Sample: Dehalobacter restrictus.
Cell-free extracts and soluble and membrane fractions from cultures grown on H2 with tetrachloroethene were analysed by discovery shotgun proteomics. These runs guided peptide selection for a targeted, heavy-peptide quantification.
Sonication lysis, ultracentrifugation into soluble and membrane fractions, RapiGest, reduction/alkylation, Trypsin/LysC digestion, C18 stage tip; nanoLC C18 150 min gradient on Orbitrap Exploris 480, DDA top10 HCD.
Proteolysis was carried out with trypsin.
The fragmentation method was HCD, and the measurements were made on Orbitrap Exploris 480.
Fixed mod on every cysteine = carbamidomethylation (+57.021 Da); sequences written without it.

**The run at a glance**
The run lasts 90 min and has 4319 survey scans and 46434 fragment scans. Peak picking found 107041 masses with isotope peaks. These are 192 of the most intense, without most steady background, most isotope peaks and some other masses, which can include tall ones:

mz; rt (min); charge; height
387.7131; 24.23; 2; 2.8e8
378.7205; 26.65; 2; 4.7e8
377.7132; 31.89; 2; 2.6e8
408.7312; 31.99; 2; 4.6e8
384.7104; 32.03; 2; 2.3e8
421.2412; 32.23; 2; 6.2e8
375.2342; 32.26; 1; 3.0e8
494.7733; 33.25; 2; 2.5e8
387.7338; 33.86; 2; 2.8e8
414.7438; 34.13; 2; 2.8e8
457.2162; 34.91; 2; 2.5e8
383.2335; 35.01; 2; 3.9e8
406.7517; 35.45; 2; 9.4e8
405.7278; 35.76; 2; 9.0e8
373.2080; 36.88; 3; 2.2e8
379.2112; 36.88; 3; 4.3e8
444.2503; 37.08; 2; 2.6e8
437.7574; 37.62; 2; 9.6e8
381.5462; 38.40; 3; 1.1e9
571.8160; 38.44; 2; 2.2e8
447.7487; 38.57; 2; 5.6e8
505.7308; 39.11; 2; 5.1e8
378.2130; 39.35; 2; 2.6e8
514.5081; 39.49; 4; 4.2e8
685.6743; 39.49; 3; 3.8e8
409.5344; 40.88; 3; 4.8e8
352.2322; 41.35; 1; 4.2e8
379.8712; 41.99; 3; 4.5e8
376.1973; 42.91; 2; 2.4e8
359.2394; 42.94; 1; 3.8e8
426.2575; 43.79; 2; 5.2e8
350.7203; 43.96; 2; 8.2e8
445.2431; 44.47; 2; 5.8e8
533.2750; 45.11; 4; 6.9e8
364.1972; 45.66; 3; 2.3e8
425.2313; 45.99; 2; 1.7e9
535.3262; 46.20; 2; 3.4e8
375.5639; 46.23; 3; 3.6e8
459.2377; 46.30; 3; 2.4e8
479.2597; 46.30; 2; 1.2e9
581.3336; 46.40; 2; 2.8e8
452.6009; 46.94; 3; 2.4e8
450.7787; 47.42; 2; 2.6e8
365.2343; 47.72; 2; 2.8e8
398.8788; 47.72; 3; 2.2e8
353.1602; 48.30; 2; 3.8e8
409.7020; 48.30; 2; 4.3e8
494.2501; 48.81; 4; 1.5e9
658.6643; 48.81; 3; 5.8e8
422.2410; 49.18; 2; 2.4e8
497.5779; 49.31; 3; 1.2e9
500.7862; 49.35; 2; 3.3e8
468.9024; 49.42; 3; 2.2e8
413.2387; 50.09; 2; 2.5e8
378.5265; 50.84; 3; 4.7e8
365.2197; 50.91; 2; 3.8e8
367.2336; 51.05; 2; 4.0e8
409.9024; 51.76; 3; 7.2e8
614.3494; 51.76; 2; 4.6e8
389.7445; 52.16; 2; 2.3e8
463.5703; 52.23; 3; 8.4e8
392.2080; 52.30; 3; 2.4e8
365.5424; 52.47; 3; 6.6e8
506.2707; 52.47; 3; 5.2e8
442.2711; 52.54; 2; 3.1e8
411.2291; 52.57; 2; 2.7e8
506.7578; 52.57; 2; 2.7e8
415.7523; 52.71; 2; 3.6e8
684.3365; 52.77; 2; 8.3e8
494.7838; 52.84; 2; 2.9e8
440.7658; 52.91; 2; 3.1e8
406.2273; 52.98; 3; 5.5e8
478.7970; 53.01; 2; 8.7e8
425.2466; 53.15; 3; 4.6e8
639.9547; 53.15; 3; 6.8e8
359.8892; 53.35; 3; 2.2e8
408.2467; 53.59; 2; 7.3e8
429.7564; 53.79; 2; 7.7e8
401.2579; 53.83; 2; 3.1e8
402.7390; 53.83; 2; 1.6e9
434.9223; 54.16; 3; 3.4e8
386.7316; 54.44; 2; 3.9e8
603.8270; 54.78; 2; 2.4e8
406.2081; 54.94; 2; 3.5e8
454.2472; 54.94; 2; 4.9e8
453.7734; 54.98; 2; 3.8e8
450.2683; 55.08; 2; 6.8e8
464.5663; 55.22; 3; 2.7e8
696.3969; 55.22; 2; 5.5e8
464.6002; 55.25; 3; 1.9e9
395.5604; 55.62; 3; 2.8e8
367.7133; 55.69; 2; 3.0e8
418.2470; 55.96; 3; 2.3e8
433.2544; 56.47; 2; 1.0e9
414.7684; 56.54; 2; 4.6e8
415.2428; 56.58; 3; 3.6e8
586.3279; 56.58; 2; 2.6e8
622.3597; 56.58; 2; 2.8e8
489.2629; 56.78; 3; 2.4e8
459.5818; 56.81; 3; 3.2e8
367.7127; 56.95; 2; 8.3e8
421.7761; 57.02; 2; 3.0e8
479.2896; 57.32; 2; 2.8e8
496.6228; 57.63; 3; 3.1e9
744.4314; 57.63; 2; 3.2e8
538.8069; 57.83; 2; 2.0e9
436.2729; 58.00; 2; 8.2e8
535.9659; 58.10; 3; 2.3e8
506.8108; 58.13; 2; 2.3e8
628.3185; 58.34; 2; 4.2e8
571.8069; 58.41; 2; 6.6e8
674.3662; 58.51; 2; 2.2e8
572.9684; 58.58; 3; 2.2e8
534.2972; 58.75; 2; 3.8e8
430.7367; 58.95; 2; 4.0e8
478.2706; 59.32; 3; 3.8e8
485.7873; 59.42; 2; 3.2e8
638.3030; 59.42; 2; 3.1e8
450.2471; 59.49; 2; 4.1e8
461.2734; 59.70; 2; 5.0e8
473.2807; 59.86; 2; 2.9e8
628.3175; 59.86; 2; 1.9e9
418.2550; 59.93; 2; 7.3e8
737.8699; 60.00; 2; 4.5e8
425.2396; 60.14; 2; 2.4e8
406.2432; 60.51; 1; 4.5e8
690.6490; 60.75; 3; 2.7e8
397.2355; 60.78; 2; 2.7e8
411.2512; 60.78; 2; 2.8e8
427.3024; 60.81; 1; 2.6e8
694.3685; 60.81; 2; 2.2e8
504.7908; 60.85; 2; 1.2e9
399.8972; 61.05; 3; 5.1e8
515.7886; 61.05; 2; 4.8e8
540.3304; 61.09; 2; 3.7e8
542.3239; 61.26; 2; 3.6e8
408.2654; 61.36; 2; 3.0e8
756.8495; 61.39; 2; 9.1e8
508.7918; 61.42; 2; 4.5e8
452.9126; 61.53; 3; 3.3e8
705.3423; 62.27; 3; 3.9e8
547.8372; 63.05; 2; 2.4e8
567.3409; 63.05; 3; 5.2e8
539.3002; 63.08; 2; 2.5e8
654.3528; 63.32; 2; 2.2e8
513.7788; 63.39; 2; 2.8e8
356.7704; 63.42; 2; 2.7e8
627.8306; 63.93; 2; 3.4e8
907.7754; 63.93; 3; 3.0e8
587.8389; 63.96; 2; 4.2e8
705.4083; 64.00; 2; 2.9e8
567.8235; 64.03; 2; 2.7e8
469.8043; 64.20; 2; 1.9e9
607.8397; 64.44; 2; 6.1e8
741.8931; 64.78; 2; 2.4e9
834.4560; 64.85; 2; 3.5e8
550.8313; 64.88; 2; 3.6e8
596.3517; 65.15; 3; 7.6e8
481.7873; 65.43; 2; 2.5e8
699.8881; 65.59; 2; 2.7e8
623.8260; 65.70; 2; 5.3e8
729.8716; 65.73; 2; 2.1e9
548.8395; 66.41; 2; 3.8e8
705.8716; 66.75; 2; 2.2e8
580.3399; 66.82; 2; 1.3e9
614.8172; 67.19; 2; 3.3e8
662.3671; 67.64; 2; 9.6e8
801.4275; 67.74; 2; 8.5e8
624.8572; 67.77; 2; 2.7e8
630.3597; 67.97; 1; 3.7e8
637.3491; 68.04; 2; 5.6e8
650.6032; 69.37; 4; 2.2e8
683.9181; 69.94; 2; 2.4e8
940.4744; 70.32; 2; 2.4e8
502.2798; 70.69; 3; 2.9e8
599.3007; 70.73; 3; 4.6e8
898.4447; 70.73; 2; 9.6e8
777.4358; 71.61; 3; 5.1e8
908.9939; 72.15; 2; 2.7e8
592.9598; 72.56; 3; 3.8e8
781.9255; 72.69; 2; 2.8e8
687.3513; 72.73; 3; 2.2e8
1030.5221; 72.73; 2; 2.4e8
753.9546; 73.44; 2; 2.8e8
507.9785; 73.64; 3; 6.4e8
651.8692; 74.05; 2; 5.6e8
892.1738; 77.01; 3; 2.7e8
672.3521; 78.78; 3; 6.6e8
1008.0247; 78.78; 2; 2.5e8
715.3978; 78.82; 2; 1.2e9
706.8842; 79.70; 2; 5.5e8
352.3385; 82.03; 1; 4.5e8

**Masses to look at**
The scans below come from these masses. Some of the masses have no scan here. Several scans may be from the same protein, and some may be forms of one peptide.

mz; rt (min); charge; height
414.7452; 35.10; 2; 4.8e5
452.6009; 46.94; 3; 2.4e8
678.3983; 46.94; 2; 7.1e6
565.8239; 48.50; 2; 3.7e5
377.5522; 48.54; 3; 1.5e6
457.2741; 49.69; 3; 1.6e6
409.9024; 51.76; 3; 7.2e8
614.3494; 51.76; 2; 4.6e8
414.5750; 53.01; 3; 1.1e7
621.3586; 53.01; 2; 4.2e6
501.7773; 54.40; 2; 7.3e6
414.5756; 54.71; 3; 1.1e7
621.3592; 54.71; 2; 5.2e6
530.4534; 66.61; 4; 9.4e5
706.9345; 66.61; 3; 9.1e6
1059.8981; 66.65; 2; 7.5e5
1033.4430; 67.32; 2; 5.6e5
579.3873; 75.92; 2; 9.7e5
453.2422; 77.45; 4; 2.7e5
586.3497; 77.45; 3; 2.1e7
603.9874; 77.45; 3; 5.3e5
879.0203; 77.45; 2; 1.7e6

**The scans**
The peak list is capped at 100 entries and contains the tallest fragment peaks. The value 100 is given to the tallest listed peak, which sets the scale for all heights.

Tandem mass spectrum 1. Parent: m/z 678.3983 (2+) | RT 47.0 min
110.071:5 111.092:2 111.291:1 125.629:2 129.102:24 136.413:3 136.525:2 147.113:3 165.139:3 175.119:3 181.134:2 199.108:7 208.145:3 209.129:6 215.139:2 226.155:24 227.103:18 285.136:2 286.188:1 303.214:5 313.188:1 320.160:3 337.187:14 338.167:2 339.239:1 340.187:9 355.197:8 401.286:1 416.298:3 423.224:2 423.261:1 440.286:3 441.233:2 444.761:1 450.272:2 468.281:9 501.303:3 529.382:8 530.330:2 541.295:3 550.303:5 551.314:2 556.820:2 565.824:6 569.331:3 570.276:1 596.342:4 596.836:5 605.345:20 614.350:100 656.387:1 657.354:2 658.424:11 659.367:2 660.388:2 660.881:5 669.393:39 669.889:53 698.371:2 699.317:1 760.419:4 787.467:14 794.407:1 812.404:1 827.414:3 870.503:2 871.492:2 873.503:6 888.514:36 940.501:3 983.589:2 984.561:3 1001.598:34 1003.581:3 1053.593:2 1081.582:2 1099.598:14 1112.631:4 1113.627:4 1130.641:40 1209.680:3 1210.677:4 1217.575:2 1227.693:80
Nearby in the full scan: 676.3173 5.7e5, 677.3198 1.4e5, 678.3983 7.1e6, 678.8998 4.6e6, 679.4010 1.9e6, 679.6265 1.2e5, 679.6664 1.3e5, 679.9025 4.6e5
Assignment: KPELTEELIRK
How sure: secure, 99%
Source protein: Trigger factor (GQ588_12240, A0A857DK92)
Fragment annotation:
y1 +K	147.11
y2 +R	303.21
y3 +I	416.30
y4 +L	529.38
y5 +E	658.42
y6 +E	787.47
y7 +T	888.51
y7 2+	444.76
y8 +L	1001.60
y8 2+	501.30
y9 +E	1130.64
y9 2+	565.82
y10 +P	1227.69
y10 2+	614.35
b2 +KP	226.16
b3 +E	355.20
b4 +L	468.28
b5 +T	569.33
b6 +E	698.37
b7 +E	827.41
b8 +L	940.50
b10 +IR	1209.68
b10 2+	605.35
y1-H2O	129.10
y2-NH3	286.19
y7-H2O	870.50
y7-NH3	871.49
y8-H2O	983.59
y9-H2O	1112.63
y9-H2O 2+	556.82
y10-NH3	1210.68
b2-H2O	208.15
b2-NH3	209.13
b3-H2O	337.19
b3-NH3	338.17
b4-H2O	450.27
b5-H2O	551.31
b10-H2O 2+	596.34
b10-NH3 2+	596.84
a4	440.29
p-H2O 2+	669.39
p-NH3 2+	669.89
internal PE-CO	199.11
internal LT	215.14
internal PE	227.10
internal PEL	340.19
internal PELT	441.23
internal PELTE	570.28
internal PELTEE	699.32
y9-H2O M+1	1113.63

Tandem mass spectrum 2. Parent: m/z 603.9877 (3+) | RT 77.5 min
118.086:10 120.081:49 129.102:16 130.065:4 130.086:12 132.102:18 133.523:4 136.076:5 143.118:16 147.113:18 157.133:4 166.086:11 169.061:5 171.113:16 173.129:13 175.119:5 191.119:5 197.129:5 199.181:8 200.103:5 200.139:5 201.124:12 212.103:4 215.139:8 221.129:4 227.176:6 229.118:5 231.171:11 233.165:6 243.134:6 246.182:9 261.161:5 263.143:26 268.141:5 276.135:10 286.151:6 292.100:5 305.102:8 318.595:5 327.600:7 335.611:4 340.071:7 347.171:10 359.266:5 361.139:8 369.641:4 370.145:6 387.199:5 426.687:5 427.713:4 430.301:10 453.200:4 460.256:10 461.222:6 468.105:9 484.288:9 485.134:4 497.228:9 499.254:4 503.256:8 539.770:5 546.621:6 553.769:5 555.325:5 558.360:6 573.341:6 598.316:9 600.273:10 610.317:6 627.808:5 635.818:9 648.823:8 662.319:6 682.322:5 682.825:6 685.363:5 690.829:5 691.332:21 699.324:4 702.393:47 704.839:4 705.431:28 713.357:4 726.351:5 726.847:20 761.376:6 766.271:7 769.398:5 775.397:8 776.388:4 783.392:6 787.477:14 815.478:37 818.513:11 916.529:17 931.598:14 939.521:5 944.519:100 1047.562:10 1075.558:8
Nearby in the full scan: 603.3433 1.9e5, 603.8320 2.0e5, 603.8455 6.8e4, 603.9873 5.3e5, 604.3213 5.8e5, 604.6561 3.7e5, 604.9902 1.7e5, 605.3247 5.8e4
Assignment: EREANILLIFQALVK + an iron(III) ion in place of three protons (+52.911 Da) (site open)
How sure: probable, 90%
Source protein: Trigger factor (GQ588_12240, A0A857DK92)
Fragment annotation:
y1 +K	147.11
y2 +V	246.18
y3 +L	359.27
y4 +A	430.30
y5 +Q	558.36
y6 +F	705.43
y7 +I	818.51
y8 +L	931.60
b2 +ER	286.15
b3 +E[Cation:Fe]	468.11
b6 +ANI	766.27
b11 2+	690.83
b12 2+ +A	726.35
y1-H2O	129.10
y1-NH3	130.09
b2-H2O	268.14
b11-NH3 2+	682.32
p-NH3 3+	598.32
internal FQA	347.17
internal IFQA	460.26
immonium F	120.08
b11-NH3 2+ M+1	682.83

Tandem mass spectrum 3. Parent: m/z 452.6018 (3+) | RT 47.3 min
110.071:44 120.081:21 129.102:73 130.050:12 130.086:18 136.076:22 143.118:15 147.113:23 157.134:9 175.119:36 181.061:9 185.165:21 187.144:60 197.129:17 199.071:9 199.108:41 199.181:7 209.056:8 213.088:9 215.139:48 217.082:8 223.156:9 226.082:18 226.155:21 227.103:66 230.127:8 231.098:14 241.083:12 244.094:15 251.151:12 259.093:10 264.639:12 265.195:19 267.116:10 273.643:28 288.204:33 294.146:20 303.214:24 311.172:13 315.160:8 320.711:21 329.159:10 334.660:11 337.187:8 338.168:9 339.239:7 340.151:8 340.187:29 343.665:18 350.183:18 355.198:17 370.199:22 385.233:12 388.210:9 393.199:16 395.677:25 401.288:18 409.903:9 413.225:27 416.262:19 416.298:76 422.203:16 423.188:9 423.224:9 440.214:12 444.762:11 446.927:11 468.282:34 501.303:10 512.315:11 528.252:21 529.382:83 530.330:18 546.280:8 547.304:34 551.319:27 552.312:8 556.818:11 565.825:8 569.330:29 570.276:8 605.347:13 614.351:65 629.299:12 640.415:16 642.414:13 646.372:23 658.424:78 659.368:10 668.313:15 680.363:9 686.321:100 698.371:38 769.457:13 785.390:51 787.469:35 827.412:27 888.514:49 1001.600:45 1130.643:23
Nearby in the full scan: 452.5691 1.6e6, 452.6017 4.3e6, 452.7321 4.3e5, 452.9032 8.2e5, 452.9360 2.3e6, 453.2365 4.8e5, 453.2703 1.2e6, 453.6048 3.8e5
Same neutral mass as scan 1, in a different charge state and at about the same time. Shared peaks include scan 1's y6, y7, y7 2+, y8, y8 2+, y9, y9 2+ and y10 2+.
Assignment: KPELTEELIRK
How sure: secure, 99%
Source protein: Trigger factor (GQ588_12240, A0A857DK92)
Fragment annotation:
y1 +K	147.11
y2 +R	303.21
y3 +I	416.30
y4 +L	529.38
y4 2+	265.20
y5 +E	658.42
y6 +E	787.47
y7 +T	888.51
y7 2+	444.76
y8 +L	1001.60
y8 2+	501.30
y9 +E	1130.64
y9 2+	565.83
y10 2+ +P	614.35
y10 3+	409.90
b2 +KP	226.16
b3 +E	355.20
b4 +L	468.28
b5 +T	569.33
b6 +E	698.37
b7 +E	827.41
b10 2+ +LIR	605.35
y1-H2O	129.10
y1-NH3	130.09
y5-H2O	640.42
y5-H2O 2+	320.71
y6-H2O	769.46
y6-H2O 2+	385.23
y9-H2O 2+	556.82
b3-H2O	337.19
b3-NH3	338.17
b5-H2O	551.32
b6-H2O	680.36
p-NH3 3+	446.93
internal PEL	340.19
internal PELTE	570.28
Probably co-isolated: ENITLVGTDTHR (3+, m/z 452.57): y1 175.12, b2 244.09, y3 413.23, y4 528.25, y5 629.30, y6 686.32, y7 785.39

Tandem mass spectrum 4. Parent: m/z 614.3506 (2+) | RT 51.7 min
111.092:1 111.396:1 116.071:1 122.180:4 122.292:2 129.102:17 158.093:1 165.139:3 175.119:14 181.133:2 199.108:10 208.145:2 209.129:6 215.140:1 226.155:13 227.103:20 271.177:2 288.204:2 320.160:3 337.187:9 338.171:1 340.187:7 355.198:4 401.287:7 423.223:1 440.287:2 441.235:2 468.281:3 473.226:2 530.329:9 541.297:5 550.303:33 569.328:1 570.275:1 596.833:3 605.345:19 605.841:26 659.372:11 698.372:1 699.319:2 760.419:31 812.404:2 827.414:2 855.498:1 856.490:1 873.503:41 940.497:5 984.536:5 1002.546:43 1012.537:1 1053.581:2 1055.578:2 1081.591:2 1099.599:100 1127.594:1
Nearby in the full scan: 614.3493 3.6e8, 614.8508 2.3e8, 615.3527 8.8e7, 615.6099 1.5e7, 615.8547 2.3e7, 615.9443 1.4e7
Compared with scan 1, this peptide measures about 128.10 Da lighter. Shared peaks include that scan's b2, b3, b4, b5, b6, b7 and b8. Moved by the same mass: that scan's y2 to 175.12 (y1 here), y3 to 288.20 (y2 here), y4 to 401.29 (y3 here), y5 to 530.33 (y4 here), y6 to 659.37 (y5 here).
Assignment: KPELTEELIR
How sure: secure, 99%
Source protein: Trigger factor (GQ588_12240, A0A857DK92)
Fragment annotation:
y1 +R	175.12
y2 +I	288.20
y3 +L	401.29
y4 +E	530.33
y5 +E	659.37
y6 +T	760.42
y7 +L	873.50
y8 +E	1002.55
y9 +P	1099.60
y9 2+	550.30
b2 +KP	226.16
b3 +E	355.20
b4 +L	468.28
b5 +T	569.33
b6 +E	698.37
b7 +E	827.41
b8 +L	940.50
b9 +I	1053.58
y1-NH3	158.09
y2-NH3	271.18
y7-H2O	855.50
y8-H2O	984.54
y9-H2O	1081.59
y9-H2O 2+	541.30
b2-H2O	208.15
b2-NH3	209.13
b3-H2O	337.19
b3-NH3	338.17
a4	440.29
p-H2O 2+	605.35
p-NH3 2+	605.84
internal PE-CO	199.11
internal LT	215.14
internal PE	227.10
internal PEL	340.19
internal PELT	441.24
internal ELTE	473.23
internal PELTE	570.28
internal PELTEE	699.32

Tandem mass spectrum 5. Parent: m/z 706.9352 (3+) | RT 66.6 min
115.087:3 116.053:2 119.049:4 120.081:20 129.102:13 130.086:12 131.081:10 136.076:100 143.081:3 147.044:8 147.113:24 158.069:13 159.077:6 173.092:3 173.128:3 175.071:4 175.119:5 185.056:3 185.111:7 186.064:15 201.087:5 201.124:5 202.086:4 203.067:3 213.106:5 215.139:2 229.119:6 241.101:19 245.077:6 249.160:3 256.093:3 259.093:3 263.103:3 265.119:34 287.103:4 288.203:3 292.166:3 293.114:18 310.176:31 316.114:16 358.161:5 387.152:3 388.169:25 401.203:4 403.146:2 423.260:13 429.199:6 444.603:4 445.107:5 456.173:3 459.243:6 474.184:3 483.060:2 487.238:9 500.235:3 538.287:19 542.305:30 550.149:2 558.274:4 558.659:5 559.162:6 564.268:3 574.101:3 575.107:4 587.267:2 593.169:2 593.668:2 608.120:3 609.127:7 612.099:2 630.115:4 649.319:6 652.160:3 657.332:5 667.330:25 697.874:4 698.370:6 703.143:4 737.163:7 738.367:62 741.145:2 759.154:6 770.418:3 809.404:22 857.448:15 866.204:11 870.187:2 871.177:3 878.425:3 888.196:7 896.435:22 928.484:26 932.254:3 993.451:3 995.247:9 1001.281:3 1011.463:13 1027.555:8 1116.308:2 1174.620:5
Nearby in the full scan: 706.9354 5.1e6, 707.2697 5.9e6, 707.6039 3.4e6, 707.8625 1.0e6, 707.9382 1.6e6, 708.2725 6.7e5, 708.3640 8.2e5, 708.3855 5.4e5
Assignment: YEFDEEELDSAAEDLYK + an iron(III) ion in place of three protons (+52.911 Da) (site open)
How sure: probable, 90%
Source protein: Trigger factor (GQ588_12240, A0A857DK92)
Fragment annotation:
y1 +K	147.11
y2 +Y	310.18
y3 +L	423.26
y4 +D	538.29
y5 +E	667.33
y6 +A	738.37
y7 +A	809.40
y8 +S	896.44
y9 +D	1011.46
b2 +YE	293.11
b4 +FD[Cation:Fe]	608.12
b5 +E	737.16
b6 +E	866.20
b7 +E	995.25
y1-H2O	129.10
y1-NH3	130.09
y2-H2O	292.17
y5-H2O	649.32
y8-H2O	878.43
y9-H2O	993.45
a2	265.12
internal AA-CO	115.09
internal SA-CO	131.08
internal AA	143.08
internal SA	159.08
internal AE-CO	173.09
internal DS-CO	175.07
internal DS-H2O	185.06
internal AE	201.09
internal LD-CO	201.12
internal DS	203.07
internal LD	229.12
internal ED	245.08
internal EE	259.09
internal AED	316.11
internal ELD	358.16
internal AAED	387.15
internal AEDL	429.20
internal EFD[Cation:Fe]E	574.10
immonium F	120.08
immonium Y	136.08

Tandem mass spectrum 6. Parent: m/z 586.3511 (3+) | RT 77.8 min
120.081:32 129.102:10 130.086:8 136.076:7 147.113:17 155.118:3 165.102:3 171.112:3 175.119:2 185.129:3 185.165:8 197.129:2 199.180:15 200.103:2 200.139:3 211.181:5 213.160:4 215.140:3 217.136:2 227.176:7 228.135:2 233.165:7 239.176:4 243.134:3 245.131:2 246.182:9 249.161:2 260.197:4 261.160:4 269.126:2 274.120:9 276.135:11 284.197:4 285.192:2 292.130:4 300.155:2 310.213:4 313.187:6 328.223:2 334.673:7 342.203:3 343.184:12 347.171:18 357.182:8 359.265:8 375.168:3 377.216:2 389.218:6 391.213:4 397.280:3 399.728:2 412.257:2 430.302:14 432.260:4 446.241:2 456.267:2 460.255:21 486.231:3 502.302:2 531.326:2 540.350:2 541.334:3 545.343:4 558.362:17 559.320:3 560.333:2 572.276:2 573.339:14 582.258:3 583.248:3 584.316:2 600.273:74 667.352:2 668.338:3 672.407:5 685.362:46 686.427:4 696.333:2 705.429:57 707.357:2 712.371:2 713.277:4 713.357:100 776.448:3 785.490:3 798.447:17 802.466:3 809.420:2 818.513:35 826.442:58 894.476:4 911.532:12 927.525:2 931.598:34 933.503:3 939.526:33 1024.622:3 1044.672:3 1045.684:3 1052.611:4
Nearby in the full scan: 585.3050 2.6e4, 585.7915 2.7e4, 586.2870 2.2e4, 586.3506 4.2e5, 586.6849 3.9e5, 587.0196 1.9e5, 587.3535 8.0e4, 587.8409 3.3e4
Against scan 2, the neutral mass is about 52.91 Da lighter. Recurring here: that scan's y1, y2, y3, y4, y5, y6, y7 and y8. Shifted by that mass: scan 2's b6 to 713.36.
Assignment: EREANILLIFQALVK
How sure: secure, 99%
Source protein: Trigger factor (GQ588_12240, A0A857DK92)
Fragment annotation:
y1 +K	147.11
y2 +V	246.18
y3 +L	359.27
y4 +A	430.30
y5 +Q	558.36
y6 +F	705.43
y7 +I	818.51
y8 +L	931.60
y9 +L	1044.67
b4	486.23
b5 +N	600.27
b6 +I	713.36
b6 2+	357.18
b7 +L	826.44
b8 +L	939.53
b9 +I	1052.61
y1-H2O	129.10
y1-NH3	130.09
y5-NH3	541.33
b2-NH3	269.13
b5-H2O	582.26
b5-NH3	583.25
b5-NH3 2+	292.13
b6-NH3	696.33
b7-NH3	809.42
a5	572.28
a6	685.36
a7	798.45
a8	911.53
internal AL	185.13
internal LV-CO	185.17
internal IL-CO	199.18
internal QA	200.10
internal NI-CO	200.14
internal LV	213.16
internal IL	227.18
internal NI	228.14
internal IF-CO	233.17
internal IF	261.16
internal FQ	276.14
internal ALV	284.20
internal QAL	313.19
internal FQA	347.17
internal IFQ	389.22
internal ANIL	412.26
internal IFQA	460.26
internal LIFQ	502.30
immonium F	120.08
y9 M+1	1045.68

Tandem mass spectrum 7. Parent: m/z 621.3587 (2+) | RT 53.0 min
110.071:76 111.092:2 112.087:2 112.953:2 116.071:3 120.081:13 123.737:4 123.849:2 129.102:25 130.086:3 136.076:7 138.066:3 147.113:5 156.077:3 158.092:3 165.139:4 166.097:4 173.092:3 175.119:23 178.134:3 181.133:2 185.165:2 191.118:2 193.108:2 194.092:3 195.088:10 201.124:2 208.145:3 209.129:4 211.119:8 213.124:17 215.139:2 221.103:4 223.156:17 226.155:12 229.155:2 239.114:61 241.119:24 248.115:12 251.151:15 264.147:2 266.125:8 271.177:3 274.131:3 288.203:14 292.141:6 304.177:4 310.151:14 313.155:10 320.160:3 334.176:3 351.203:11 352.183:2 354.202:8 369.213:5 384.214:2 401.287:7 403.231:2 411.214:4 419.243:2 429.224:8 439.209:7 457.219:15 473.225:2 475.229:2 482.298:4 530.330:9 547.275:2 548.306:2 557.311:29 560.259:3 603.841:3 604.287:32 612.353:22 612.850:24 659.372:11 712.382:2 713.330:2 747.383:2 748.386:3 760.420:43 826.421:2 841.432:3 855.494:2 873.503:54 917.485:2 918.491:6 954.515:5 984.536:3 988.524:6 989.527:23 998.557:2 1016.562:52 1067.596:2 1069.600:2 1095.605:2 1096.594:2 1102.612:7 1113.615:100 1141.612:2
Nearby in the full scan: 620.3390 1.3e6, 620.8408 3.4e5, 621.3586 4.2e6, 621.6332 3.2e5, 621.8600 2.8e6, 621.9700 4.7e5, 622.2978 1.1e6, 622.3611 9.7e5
Compared with scan 4, the neutral mass is about 14.02 Da heavier. The peaks in common include that scan's b2, y1, y2, y3, y4, y5, y6 and y7. Moved by the same mass: scan 4's b3 to 369.21, b4 to 482.30, b6 to 712.38, b7 to 841.43, b8 to 954.52.
Assignment: KPE[Methyl]LTEELIR
How sure: probable, 90%
Source protein: Trigger factor (GQ588_12240, A0A857DK92)
Fragment annotation:
y1 +R	175.12
y2 +I	288.20
y3 +L	401.29
y4 +E	530.33
y5 +E	659.37
y6 +T	760.42
y7 +L	873.50
y8 +E[Methyl]	1016.56
y9 +P	1113.62
y9 2+	557.31
b2 +KP	226.16
b3 +E[Methyl]	369.21
b4 +L	482.30
b6 +TE	712.38
b7 +E	841.43
b8 +L	954.52
b9 +I	1067.60
y1-NH3	158.09
y2-NH3	271.18
y7-H2O	855.49
y8-H2O	998.56
y9-H2O	1095.61
y9-NH3	1096.59
y9-H2O 2+	548.31
b2-H2O	208.15
b2-NH3	209.13
b3-H2O	351.20
b3-NH3	352.18
p-H2O 2+	612.35
p-NH3 2+	612.85
internal PE[Methyl]-CO	213.12
internal LT	215.14
internal PE[Methyl]	241.12
internal PE[Methyl]L	354.20
internal LTEE	473.23
immonium R-NH3	112.09

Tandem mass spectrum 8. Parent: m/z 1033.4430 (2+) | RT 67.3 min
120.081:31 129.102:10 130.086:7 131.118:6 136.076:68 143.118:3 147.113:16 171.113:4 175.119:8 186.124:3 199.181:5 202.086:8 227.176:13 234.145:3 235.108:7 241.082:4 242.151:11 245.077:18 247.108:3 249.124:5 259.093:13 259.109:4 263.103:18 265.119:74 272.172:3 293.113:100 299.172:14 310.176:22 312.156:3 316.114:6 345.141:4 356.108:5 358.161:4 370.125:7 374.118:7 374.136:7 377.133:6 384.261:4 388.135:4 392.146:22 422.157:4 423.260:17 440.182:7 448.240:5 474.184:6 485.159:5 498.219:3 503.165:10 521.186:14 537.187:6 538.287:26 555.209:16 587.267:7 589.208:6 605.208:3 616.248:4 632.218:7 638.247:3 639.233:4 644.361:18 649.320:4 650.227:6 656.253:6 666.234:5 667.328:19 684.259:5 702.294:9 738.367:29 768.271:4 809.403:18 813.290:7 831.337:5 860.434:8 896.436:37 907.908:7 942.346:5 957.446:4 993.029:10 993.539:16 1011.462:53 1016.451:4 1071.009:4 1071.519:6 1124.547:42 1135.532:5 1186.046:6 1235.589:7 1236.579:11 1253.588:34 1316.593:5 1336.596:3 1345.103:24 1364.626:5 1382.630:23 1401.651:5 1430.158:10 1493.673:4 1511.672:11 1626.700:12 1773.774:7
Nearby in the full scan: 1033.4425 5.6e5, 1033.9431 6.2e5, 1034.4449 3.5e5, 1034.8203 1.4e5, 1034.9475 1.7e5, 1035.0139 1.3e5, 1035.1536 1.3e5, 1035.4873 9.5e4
Relative to scan 5, the neutral mass is about 52.91 Da lighter. Shared peaks include that scan's y2, y3, y4, y5, y6, y7, y8 and y9. Moved by the same mass: that scan's b4 to 555.21, b6 to 813.29.
Assignment: YEFDEEELDSAAEDLYK
How sure: secure, 99%
Source protein: Trigger factor (GQ588_12240, A0A857DK92)
Fragment annotation:
y1 +K	147.11
y2 +Y	310.18
y3 +L	423.26
y4 +D	538.29
y5 +E	667.33
y6 +A	738.37
y7 +A	809.40
y8 +S	896.44
y9 +D	1011.46
y10 +L	1124.55
y11 +E	1253.59
y12 +E	1382.63
y13 +E	1511.67
y14 +D	1626.70
y15 +F	1773.77
b2 +YE	293.11
b3 +F	440.18
b4 +D	555.21
b6 +EE	813.29
y1-H2O	129.10
y1-NH3	130.09
y5-H2O	649.32
y11-H2O	1235.59
y12-H2O	1364.63
y13-H2O	1493.67
b5-H2O	666.23
a2	265.12
internal FD-CO	235.11
internal EE-H2O	241.08
internal DE	245.08
internal EE	259.09
internal FD	263.10
internal AED	316.11
internal DSAA	345.14
internal DEE-H2O	356.11
internal ELD	358.16
internal EEE-H2O	370.13
internal DEE	374.12
internal EFD-H2O	374.14
internal EEE	388.14
internal EFD	392.15
internal DEEE	503.17
internal EFDE	521.19
immonium F	120.08
immonium Y	136.08

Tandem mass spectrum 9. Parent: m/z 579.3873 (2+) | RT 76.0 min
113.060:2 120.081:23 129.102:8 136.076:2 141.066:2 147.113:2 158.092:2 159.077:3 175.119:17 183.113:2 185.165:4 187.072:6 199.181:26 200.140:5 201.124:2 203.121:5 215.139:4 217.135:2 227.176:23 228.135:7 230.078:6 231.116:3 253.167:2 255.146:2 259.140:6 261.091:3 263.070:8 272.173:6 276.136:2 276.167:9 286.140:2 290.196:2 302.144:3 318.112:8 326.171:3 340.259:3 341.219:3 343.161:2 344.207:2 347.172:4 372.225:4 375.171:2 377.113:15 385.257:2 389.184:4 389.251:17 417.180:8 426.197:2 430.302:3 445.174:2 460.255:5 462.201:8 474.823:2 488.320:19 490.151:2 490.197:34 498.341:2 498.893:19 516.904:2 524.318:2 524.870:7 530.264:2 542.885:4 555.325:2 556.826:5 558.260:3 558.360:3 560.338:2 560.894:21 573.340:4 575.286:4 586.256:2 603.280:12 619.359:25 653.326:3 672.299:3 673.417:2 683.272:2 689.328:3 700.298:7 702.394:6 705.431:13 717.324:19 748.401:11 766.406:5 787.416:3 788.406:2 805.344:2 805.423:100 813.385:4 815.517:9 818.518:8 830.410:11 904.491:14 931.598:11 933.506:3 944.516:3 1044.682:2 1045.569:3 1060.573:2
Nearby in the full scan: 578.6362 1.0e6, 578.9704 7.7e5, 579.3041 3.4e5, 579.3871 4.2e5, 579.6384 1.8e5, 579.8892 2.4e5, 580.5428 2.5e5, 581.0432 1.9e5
Relative to scan 6, the neutral mass is about 599.27 Da lighter. The peaks in common include scan 6's y1, y4, y5, y6, y7, y8 and y9. Shifted by that mass: scan 6's b7 to 227.18 (b2 here), b8 to 340.26 (b3 here).
Assignment: ILLIFQALVK
How sure: probable, 95%
Source protein: Trigger factor (GQ588_12240, A0A857DK92)
Fragment annotation:
y1 +K	147.11
y4 +ALV	430.30
y5 +Q	558.36
y6 +F	705.43
y7 +I	818.52
y8 +L	931.60
y9 +L	1044.68
b2 +IL	227.18
b3 +L	340.26
y1-H2O	129.10
a2	199.18
immonium F	120.08

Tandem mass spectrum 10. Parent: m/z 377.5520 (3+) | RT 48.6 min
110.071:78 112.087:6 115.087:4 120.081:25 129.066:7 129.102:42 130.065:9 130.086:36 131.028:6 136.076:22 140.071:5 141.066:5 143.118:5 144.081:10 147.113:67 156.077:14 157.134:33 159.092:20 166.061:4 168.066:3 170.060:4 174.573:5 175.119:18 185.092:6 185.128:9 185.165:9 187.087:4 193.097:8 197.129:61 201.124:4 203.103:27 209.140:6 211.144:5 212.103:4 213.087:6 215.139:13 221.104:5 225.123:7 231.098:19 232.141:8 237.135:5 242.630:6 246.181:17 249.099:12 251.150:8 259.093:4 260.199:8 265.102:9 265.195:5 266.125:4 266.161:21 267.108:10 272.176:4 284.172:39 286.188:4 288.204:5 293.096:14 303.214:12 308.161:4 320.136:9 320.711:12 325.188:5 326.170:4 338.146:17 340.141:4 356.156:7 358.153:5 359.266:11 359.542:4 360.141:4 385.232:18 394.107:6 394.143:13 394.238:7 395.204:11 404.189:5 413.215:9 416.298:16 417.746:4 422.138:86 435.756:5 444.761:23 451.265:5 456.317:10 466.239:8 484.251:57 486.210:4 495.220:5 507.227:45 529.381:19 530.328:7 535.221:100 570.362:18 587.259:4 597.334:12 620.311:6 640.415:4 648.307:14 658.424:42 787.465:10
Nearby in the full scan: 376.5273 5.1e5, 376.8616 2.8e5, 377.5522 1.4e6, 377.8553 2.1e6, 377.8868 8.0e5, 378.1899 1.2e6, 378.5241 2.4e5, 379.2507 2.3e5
Compared with scan 1, the neutral mass is about 225.15 Da lighter. The peaks in common include that scan's y1, y2, y3, y4, y5, y6 and y7 2+.
Assignment: ELTEELIRK
How sure: secure, 99%
Source protein: Trigger factor (GQ588_12240, A0A857DK92)
Fragment annotation:
y1 +K	147.11
y2 +R	303.21
y3 +I	416.30
y4 +L	529.38
y4 2+	265.20
y5 +E	658.42
y6 +E	787.47
y6 2+	394.24
y7 2+ +T	444.76
y1-H2O	129.10
y1-NH3	130.09
y2-NH3	286.19
y5-H2O	640.42
y5-H2O 2+	320.71
y6-H2O 2+	385.23
y7-H2O 2+	435.76
b2-H2O	225.12
b3-H2O	326.17
a2	215.14
internal TEE	360.14
immonium R-NH3	112.09

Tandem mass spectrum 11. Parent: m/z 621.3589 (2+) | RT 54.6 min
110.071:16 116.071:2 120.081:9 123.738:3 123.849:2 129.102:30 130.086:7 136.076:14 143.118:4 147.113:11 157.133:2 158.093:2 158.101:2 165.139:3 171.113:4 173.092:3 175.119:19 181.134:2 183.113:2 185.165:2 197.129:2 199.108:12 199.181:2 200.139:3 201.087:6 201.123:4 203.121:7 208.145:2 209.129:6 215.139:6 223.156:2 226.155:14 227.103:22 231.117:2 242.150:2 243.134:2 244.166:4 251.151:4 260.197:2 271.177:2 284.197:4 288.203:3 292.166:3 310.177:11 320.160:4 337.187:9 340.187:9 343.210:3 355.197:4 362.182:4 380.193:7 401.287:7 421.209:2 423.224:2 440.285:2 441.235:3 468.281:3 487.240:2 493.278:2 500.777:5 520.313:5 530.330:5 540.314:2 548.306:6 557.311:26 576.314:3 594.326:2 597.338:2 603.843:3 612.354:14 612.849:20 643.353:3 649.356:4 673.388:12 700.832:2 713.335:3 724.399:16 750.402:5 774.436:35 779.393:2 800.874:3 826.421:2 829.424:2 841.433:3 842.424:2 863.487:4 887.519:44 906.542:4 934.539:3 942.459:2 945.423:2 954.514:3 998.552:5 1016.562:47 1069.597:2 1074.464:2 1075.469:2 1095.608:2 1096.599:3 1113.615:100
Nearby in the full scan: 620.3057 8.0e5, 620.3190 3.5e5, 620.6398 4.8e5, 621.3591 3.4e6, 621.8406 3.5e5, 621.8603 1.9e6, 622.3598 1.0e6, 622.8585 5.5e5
Same precursor as scan 7, but 2 min later. A modification may sit on another residue here, which would move the fragments between the two sites. Recurring here: that scan's b8, y1, y2, y3, y4, y8, y9 and y9 2+.
Assignment: KPELTE[Methyl]ELIR
How sure: probable, 85%
Source protein: Trigger factor (GQ588_12240, A0A857DK92)
Fragment annotation:
y1 +R	175.12
y2 +I	288.20
y3 +L	401.29
y4 +E	530.33
y5 +E[Methyl]	673.39
y6 +T	774.44
y7 +L	887.52
y8 +E	1016.56
y9 +P	1113.62
y9 2+	557.31
b2 +KP	226.16
b3 +E	355.20
b4 +L	468.28
b7 +TE[Methyl]E	841.43
b8 +L	954.51
y1-NH3	158.09
y2-NH3	271.18
y8-H2O	998.55
y9-H2O	1095.61
y9-NH3	1096.60
y9-H2O 2+	548.31
b2-H2O	208.15
b2-NH3	209.13
b3-H2O	337.19
a4	440.29
p-H2O 2+	612.35
p-NH3 2+	612.85
internal LT-H2O	197.13
internal PE-CO	199.11
internal LT	215.14
internal PE	227.10
internal EL	243.13
internal PEL	340.19
internal PELT	441.24
internal ELTE[Methyl]	487.24
internal PELTE[Methyl]E	713.34

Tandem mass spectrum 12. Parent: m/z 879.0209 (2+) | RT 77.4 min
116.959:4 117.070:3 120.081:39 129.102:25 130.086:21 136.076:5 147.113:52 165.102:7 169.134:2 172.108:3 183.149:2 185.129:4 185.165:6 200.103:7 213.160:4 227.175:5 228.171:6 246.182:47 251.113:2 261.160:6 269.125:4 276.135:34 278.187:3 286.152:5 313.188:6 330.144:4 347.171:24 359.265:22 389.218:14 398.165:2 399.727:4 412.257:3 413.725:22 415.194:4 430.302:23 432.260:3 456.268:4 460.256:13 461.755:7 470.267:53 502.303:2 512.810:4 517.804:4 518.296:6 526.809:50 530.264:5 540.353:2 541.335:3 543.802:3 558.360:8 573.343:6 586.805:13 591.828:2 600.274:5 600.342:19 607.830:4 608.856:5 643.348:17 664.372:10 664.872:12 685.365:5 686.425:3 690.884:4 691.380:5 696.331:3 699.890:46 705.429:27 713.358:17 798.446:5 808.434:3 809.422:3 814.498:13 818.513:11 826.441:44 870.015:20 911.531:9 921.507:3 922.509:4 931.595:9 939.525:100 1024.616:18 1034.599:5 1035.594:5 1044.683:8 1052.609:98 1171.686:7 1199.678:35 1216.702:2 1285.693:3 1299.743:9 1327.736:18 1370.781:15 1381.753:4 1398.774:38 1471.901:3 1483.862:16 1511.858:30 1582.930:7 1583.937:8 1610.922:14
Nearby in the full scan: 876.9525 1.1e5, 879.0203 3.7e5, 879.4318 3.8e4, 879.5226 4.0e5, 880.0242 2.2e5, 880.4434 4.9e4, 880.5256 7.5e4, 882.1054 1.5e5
The same neutral mass as scan 6, at another charge and at about the same time. Shared peaks include that scan's y2, y3, y4, y5, y6, y7, y8 and y9.
Assignment: EREANILLIFQALVK
How sure: secure, 99%
Source protein: Trigger factor (GQ588_12240, A0A857DK92)
Fragment annotation:
y1 +K	147.11
y2 +V	246.18
y3 +L	359.27
y4 +A	430.30
y5 +Q	558.36
y6 +F	705.43
y7 +I	818.51
y8 +L	931.60
y9 +L	1044.68
y13	1471.90
y14 2+ +R	814.50
b2 +ER	286.15
b3 +E	415.19
b5 +AN	600.27
b6 +I	713.36
b7 +L	826.44
b7 2+	413.73
b8 +L	939.53
b8 2+	470.27
b9 +I	1052.61
b9 2+	526.81
b10 +F	1199.68
b10 2+	600.34
b11 +Q	1327.74
b11 2+	664.37
b12 +A	1398.77
b12 2+	699.89
b13 +L	1511.86
b14 +V	1610.92
y1-H2O	129.10
y1-NH3	130.09
y2-H2O	228.17
y5-NH3	541.34
b2-NH3	269.13
b3-NH3	398.17
b6-NH3	696.33
b7-H2O	808.43
b7-NH3	809.42
b8-H2O	921.51
b8-NH3 2+	461.76
b9-H2O	1034.60
b9-H2O 2+	517.80
b9-NH3 2+	518.30
b10-NH3 2+	591.83
b12-NH3	1381.75
b12-H2O 2+	690.88
b12-NH3 2+	691.38
a6	685.37
a7	798.45
a8	911.53
a9	1024.62
a10	1171.69
a11	1299.74
a12	1370.78
a13	1483.86
a14	1582.93
p-H2O 2+	870.02
internal QA-CO	172.11
internal AL	185.13
internal LV-CO	185.17
internal QA	200.10
internal LV	213.16
internal IL	227.18
internal IF	261.16
internal FQ	276.14
internal QAL	313.19
internal FQA	347.17
internal IFQ	389.22
internal ANIL	412.26
internal IFQA	460.26
internal LIFQ	502.30
immonium F	120.08
b11 2+ M+1	664.87
b9-H2O M+1	1035.59
a14 M+1	1583.94

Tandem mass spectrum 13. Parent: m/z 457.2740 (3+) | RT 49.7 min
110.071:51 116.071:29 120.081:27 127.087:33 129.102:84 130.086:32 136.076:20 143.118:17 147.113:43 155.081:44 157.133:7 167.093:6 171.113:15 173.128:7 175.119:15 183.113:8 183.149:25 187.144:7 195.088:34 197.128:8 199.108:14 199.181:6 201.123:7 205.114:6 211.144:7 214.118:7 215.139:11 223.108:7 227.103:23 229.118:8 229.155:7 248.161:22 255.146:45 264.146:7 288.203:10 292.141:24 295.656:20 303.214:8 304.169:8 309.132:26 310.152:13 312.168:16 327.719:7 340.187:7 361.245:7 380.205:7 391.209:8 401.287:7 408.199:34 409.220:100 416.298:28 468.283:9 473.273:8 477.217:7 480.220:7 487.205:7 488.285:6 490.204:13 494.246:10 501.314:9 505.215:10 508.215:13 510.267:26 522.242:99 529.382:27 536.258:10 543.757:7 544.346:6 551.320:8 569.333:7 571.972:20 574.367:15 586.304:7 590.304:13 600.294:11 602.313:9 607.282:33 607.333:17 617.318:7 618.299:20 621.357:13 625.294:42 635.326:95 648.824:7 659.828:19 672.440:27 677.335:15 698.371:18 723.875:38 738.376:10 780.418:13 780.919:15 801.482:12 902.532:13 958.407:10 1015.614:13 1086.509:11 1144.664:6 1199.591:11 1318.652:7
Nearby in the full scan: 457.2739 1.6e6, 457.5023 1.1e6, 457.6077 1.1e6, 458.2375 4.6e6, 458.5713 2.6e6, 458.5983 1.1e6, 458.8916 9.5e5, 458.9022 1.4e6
Assignment: KPELTEE[Methyl]LIRK
How sure: uncertain, 40%
Source protein: Trigger factor (GQ588_12240, A0A857DK92), if the peptide is right
Fragment annotation:
y1 +K	147.11
y2 +R	303.21
y3 +I	416.30
y4 +L	529.38
y5 +E[Methyl]	672.44
y6 +E	801.48
y7 +T	902.53
y8 +L	1015.61
y9 +E	1144.66
y10 2+ +P	621.36
b4	468.28
b5 +T	569.33
b6 +E	698.37
y1-H2O	129.10
y1-NH3	130.09
y5-H2O 2+	327.72
b5-H2O	551.32

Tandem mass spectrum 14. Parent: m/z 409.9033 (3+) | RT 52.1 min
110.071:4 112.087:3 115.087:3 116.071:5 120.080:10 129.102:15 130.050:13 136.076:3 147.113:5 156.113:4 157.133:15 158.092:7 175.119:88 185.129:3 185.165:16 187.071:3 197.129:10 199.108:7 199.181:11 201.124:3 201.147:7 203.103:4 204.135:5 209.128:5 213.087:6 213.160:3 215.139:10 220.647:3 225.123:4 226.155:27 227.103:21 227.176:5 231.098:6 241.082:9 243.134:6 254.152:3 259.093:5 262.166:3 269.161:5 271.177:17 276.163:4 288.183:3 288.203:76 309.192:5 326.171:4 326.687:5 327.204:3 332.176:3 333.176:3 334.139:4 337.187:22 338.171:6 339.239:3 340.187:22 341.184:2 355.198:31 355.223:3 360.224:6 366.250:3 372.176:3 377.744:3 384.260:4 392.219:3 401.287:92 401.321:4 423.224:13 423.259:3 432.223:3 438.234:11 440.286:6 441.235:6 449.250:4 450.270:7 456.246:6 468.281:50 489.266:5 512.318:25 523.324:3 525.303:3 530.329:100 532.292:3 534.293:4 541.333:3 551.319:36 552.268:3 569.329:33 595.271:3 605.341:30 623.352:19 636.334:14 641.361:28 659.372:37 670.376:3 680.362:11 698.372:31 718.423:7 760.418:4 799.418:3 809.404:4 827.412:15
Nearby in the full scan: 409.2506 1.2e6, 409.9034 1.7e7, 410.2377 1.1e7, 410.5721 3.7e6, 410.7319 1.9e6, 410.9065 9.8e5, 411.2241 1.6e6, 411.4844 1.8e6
The same neutral mass as scan 4, in a different charge state and at about the same time. Shared peaks include scan 4's b6, b7, y1, y2, y3, y4, y5 and y6.
Assignment: KPELTEELIR
How sure: secure, 99%
Source protein: Trigger factor (GQ588_12240, A0A857DK92)
Fragment annotation:
y1 +R	175.12
y2 +I	288.20
y3 +L	401.29
y3 2+	201.15
y4 +E	530.33
y5 +E	659.37
y6 +T	760.42
b2 +KP	226.16
b3 +E	355.20
b4 +L	468.28
b5 +T	569.33
b6 +E	698.37
b7 +E	827.41
y1-NH3	158.09
y2-NH3	271.18
y3-NH3	384.26
y4-H2O	512.32
y5-H2O	641.36
b2-NH3	209.13
b3-H2O	337.19
b3-NH3	338.17
b4-H2O	450.27
b5-H2O	551.32
b5-H2O 2+	276.16
b6-H2O	680.36
b7-H2O	809.40
a3	327.20
a4	440.29
a5	541.33
a6	670.38
a7	799.42
internal LT-H2O	197.13
internal PE-CO	199.11
internal LI-CO	199.18
internal TE-CO	203.10
internal TE-H2O	213.09
internal LT	215.14
internal EL-H2O	225.12
internal PE	227.10
internal LI	227.18
internal TE	231.10
internal EE-H2O	241.08
internal EL	243.13
internal EE	259.09
internal PEL	340.19
internal EEL	372.18
internal PELT	441.24
immonium R-NH3	112.09

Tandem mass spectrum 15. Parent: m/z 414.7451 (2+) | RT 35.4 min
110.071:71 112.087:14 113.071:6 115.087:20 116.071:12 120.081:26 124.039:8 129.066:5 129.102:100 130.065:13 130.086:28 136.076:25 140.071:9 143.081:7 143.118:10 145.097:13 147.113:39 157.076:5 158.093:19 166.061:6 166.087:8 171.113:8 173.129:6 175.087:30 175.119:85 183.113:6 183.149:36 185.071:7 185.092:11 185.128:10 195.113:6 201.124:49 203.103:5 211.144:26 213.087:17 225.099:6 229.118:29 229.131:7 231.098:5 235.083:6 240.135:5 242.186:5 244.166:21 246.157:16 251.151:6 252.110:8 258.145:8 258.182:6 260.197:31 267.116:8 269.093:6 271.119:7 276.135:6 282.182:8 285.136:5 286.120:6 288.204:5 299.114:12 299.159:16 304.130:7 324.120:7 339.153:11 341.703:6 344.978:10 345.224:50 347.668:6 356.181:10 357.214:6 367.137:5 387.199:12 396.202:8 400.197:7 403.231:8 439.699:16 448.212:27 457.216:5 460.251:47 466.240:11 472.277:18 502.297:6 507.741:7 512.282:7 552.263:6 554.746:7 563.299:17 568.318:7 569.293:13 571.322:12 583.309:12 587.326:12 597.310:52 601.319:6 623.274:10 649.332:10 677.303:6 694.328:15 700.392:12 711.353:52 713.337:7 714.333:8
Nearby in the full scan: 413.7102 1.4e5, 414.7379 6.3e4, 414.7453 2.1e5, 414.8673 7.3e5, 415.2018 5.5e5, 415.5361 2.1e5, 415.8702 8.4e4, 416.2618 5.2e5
Assignment: KVEPDLK
How sure: probable, 90%
Source protein: Trigger factor (GQ588_12240, A0A857DK92)
Fragment annotation:
y1 +K	147.11
y2 +L	260.20
y4 +PD	472.28
y5 +E	601.32
y6 +V	700.39
b3 +KVE	357.21
b5 +PD	569.29
y1-H2O	129.10
y1-NH3	130.09
y2-H2O	242.19
y5-H2O	583.31
b2-NH3	211.14
b5-NH3	552.26

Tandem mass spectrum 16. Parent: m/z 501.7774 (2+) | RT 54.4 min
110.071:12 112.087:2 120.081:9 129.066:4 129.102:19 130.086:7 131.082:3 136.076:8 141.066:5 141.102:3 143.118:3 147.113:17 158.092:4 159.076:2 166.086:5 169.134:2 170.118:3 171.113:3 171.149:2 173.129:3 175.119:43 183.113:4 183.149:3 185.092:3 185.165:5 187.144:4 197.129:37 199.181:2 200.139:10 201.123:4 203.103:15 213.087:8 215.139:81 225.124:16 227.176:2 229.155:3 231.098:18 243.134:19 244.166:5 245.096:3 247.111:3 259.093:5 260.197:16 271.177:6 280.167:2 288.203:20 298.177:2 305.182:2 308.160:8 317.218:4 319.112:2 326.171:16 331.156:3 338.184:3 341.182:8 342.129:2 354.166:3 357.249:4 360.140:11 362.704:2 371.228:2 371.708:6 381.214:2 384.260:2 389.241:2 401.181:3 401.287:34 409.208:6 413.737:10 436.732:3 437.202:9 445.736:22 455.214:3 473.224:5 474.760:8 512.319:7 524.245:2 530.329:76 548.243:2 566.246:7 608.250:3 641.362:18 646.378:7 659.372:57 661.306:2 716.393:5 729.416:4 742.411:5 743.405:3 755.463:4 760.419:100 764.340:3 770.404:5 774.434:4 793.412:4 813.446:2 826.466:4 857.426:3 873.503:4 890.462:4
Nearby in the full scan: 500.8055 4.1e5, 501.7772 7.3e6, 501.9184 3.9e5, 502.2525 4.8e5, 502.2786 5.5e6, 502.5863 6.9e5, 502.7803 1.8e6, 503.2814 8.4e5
Against scan 10, this peptide measures about 128.09 Da lighter. Moved by the same mass: scan 10's y2 to 175.12 (y1 here), y3 to 288.20 (y2 here), y4 to 401.29 (y3 here), y5 to 530.33 (y4 here), y6 to 659.37 (y5 here).
Assignment: ELTEELIR
How sure: secure, 99%
Source protein: Trigger factor (GQ588_12240, A0A857DK92)
Fragment annotation:
y1 +R	175.12
y2 +I	288.20
y3 +L	401.29
y4 +E	530.33
y5 +E	659.37
y6 +T	760.42
y7 +L	873.50
b2 +EL	243.13
b4 +TE	473.22
y1-NH3	158.09
y2-NH3	271.18
y3-NH3	384.26
y4-H2O	512.32
y5-H2O	641.36
y6-H2O	742.41
y6-H2O 2+	371.71
b2-H2O	225.12
b3-H2O	326.17
b4-H2O	455.21
a2	215.14
internal LI-CO	199.18
internal TE-CO	203.10
internal TE-H2O	213.09
internal LI	227.18
internal TE	231.10
internal EE	259.09
internal TEE-H2O	342.13
internal TEE	360.14
immonium R-NH3	112.09

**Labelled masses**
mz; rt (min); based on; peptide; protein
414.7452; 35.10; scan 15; KVEPDLK; Trigger factor (A0A857DK92)
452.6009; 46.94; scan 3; KPELTEELIRK; Trigger factor (A0A857DK92)
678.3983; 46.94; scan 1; KPELTEELIRK; Trigger factor (A0A857DK92)
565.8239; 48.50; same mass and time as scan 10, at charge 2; ELTEELIRK; Trigger factor (A0A857DK92)
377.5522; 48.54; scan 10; ELTEELIRK; Trigger factor (A0A857DK92)
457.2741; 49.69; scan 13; KPELTEE[Methyl]LIRK (only a guess); Trigger factor (A0A857DK92), if the peptide is right
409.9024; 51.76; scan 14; KPELTEELIR; Trigger factor (A0A857DK92)
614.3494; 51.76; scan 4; KPELTEELIR; Trigger factor (A0A857DK92)
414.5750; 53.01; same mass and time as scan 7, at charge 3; KPE[Methyl]LTEELIR; Trigger factor (A0A857DK92)
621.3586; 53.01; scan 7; KPE[Methyl]LTEELIR; Trigger factor (A0A857DK92)
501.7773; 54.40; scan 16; ELTEELIR; Trigger factor (A0A857DK92)
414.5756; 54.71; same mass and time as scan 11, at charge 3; KPELTE[Methyl]ELIR; Trigger factor (A0A857DK92)
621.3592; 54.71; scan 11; KPELTE[Methyl]ELIR; Trigger factor (A0A857DK92)
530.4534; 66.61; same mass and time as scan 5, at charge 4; YEFDEEELDSAAEDLYK plus an iron(III) ion in place of three protons (+52.911 Da), site not determined; Trigger factor (A0A857DK92)
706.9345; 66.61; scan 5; YEFDEEELDSAAEDLYK + an iron(III) ion in place of three protons (+52.911 Da) (site open); Trigger factor (A0A857DK92)
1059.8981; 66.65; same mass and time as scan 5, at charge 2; YEFDEEELDSAAEDLYK plus an iron(III) ion in place of three protons (+52.911 Da), site not determined; Trigger factor (A0A857DK92)
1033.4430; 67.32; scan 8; YEFDEEELDSAAEDLYK; Trigger factor (A0A857DK92)
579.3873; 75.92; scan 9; ILLIFQALVK; Trigger factor (A0A857DK92)
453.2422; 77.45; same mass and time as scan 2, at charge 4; EREANILLIFQALVK, carrying an iron(III) ion in place of three protons (+52.911 Da) at an undetermined site; Trigger factor (A0A857DK92)
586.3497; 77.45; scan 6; EREANILLIFQALVK; Trigger factor (A0A857DK92)
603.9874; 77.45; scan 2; EREANILLIFQALVK + an iron(III) ion in place of three protons (+52.911 Da) (site open); Trigger factor (A0A857DK92)
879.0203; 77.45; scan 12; EREANILLIFQALVK; Trigger factor (A0A857DK92)

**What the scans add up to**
- Scans 1, 2, 3, 4, 5, 6, 7, 8, 9, 10, 11, 12, 14, 15 and 16: 8 peptides of Trigger factor (GQ588_12240, A0A857DK92). These scans cover residues 137-153, 174-188 and 192-208 of its 316 residues. Scan 13 may belong here too.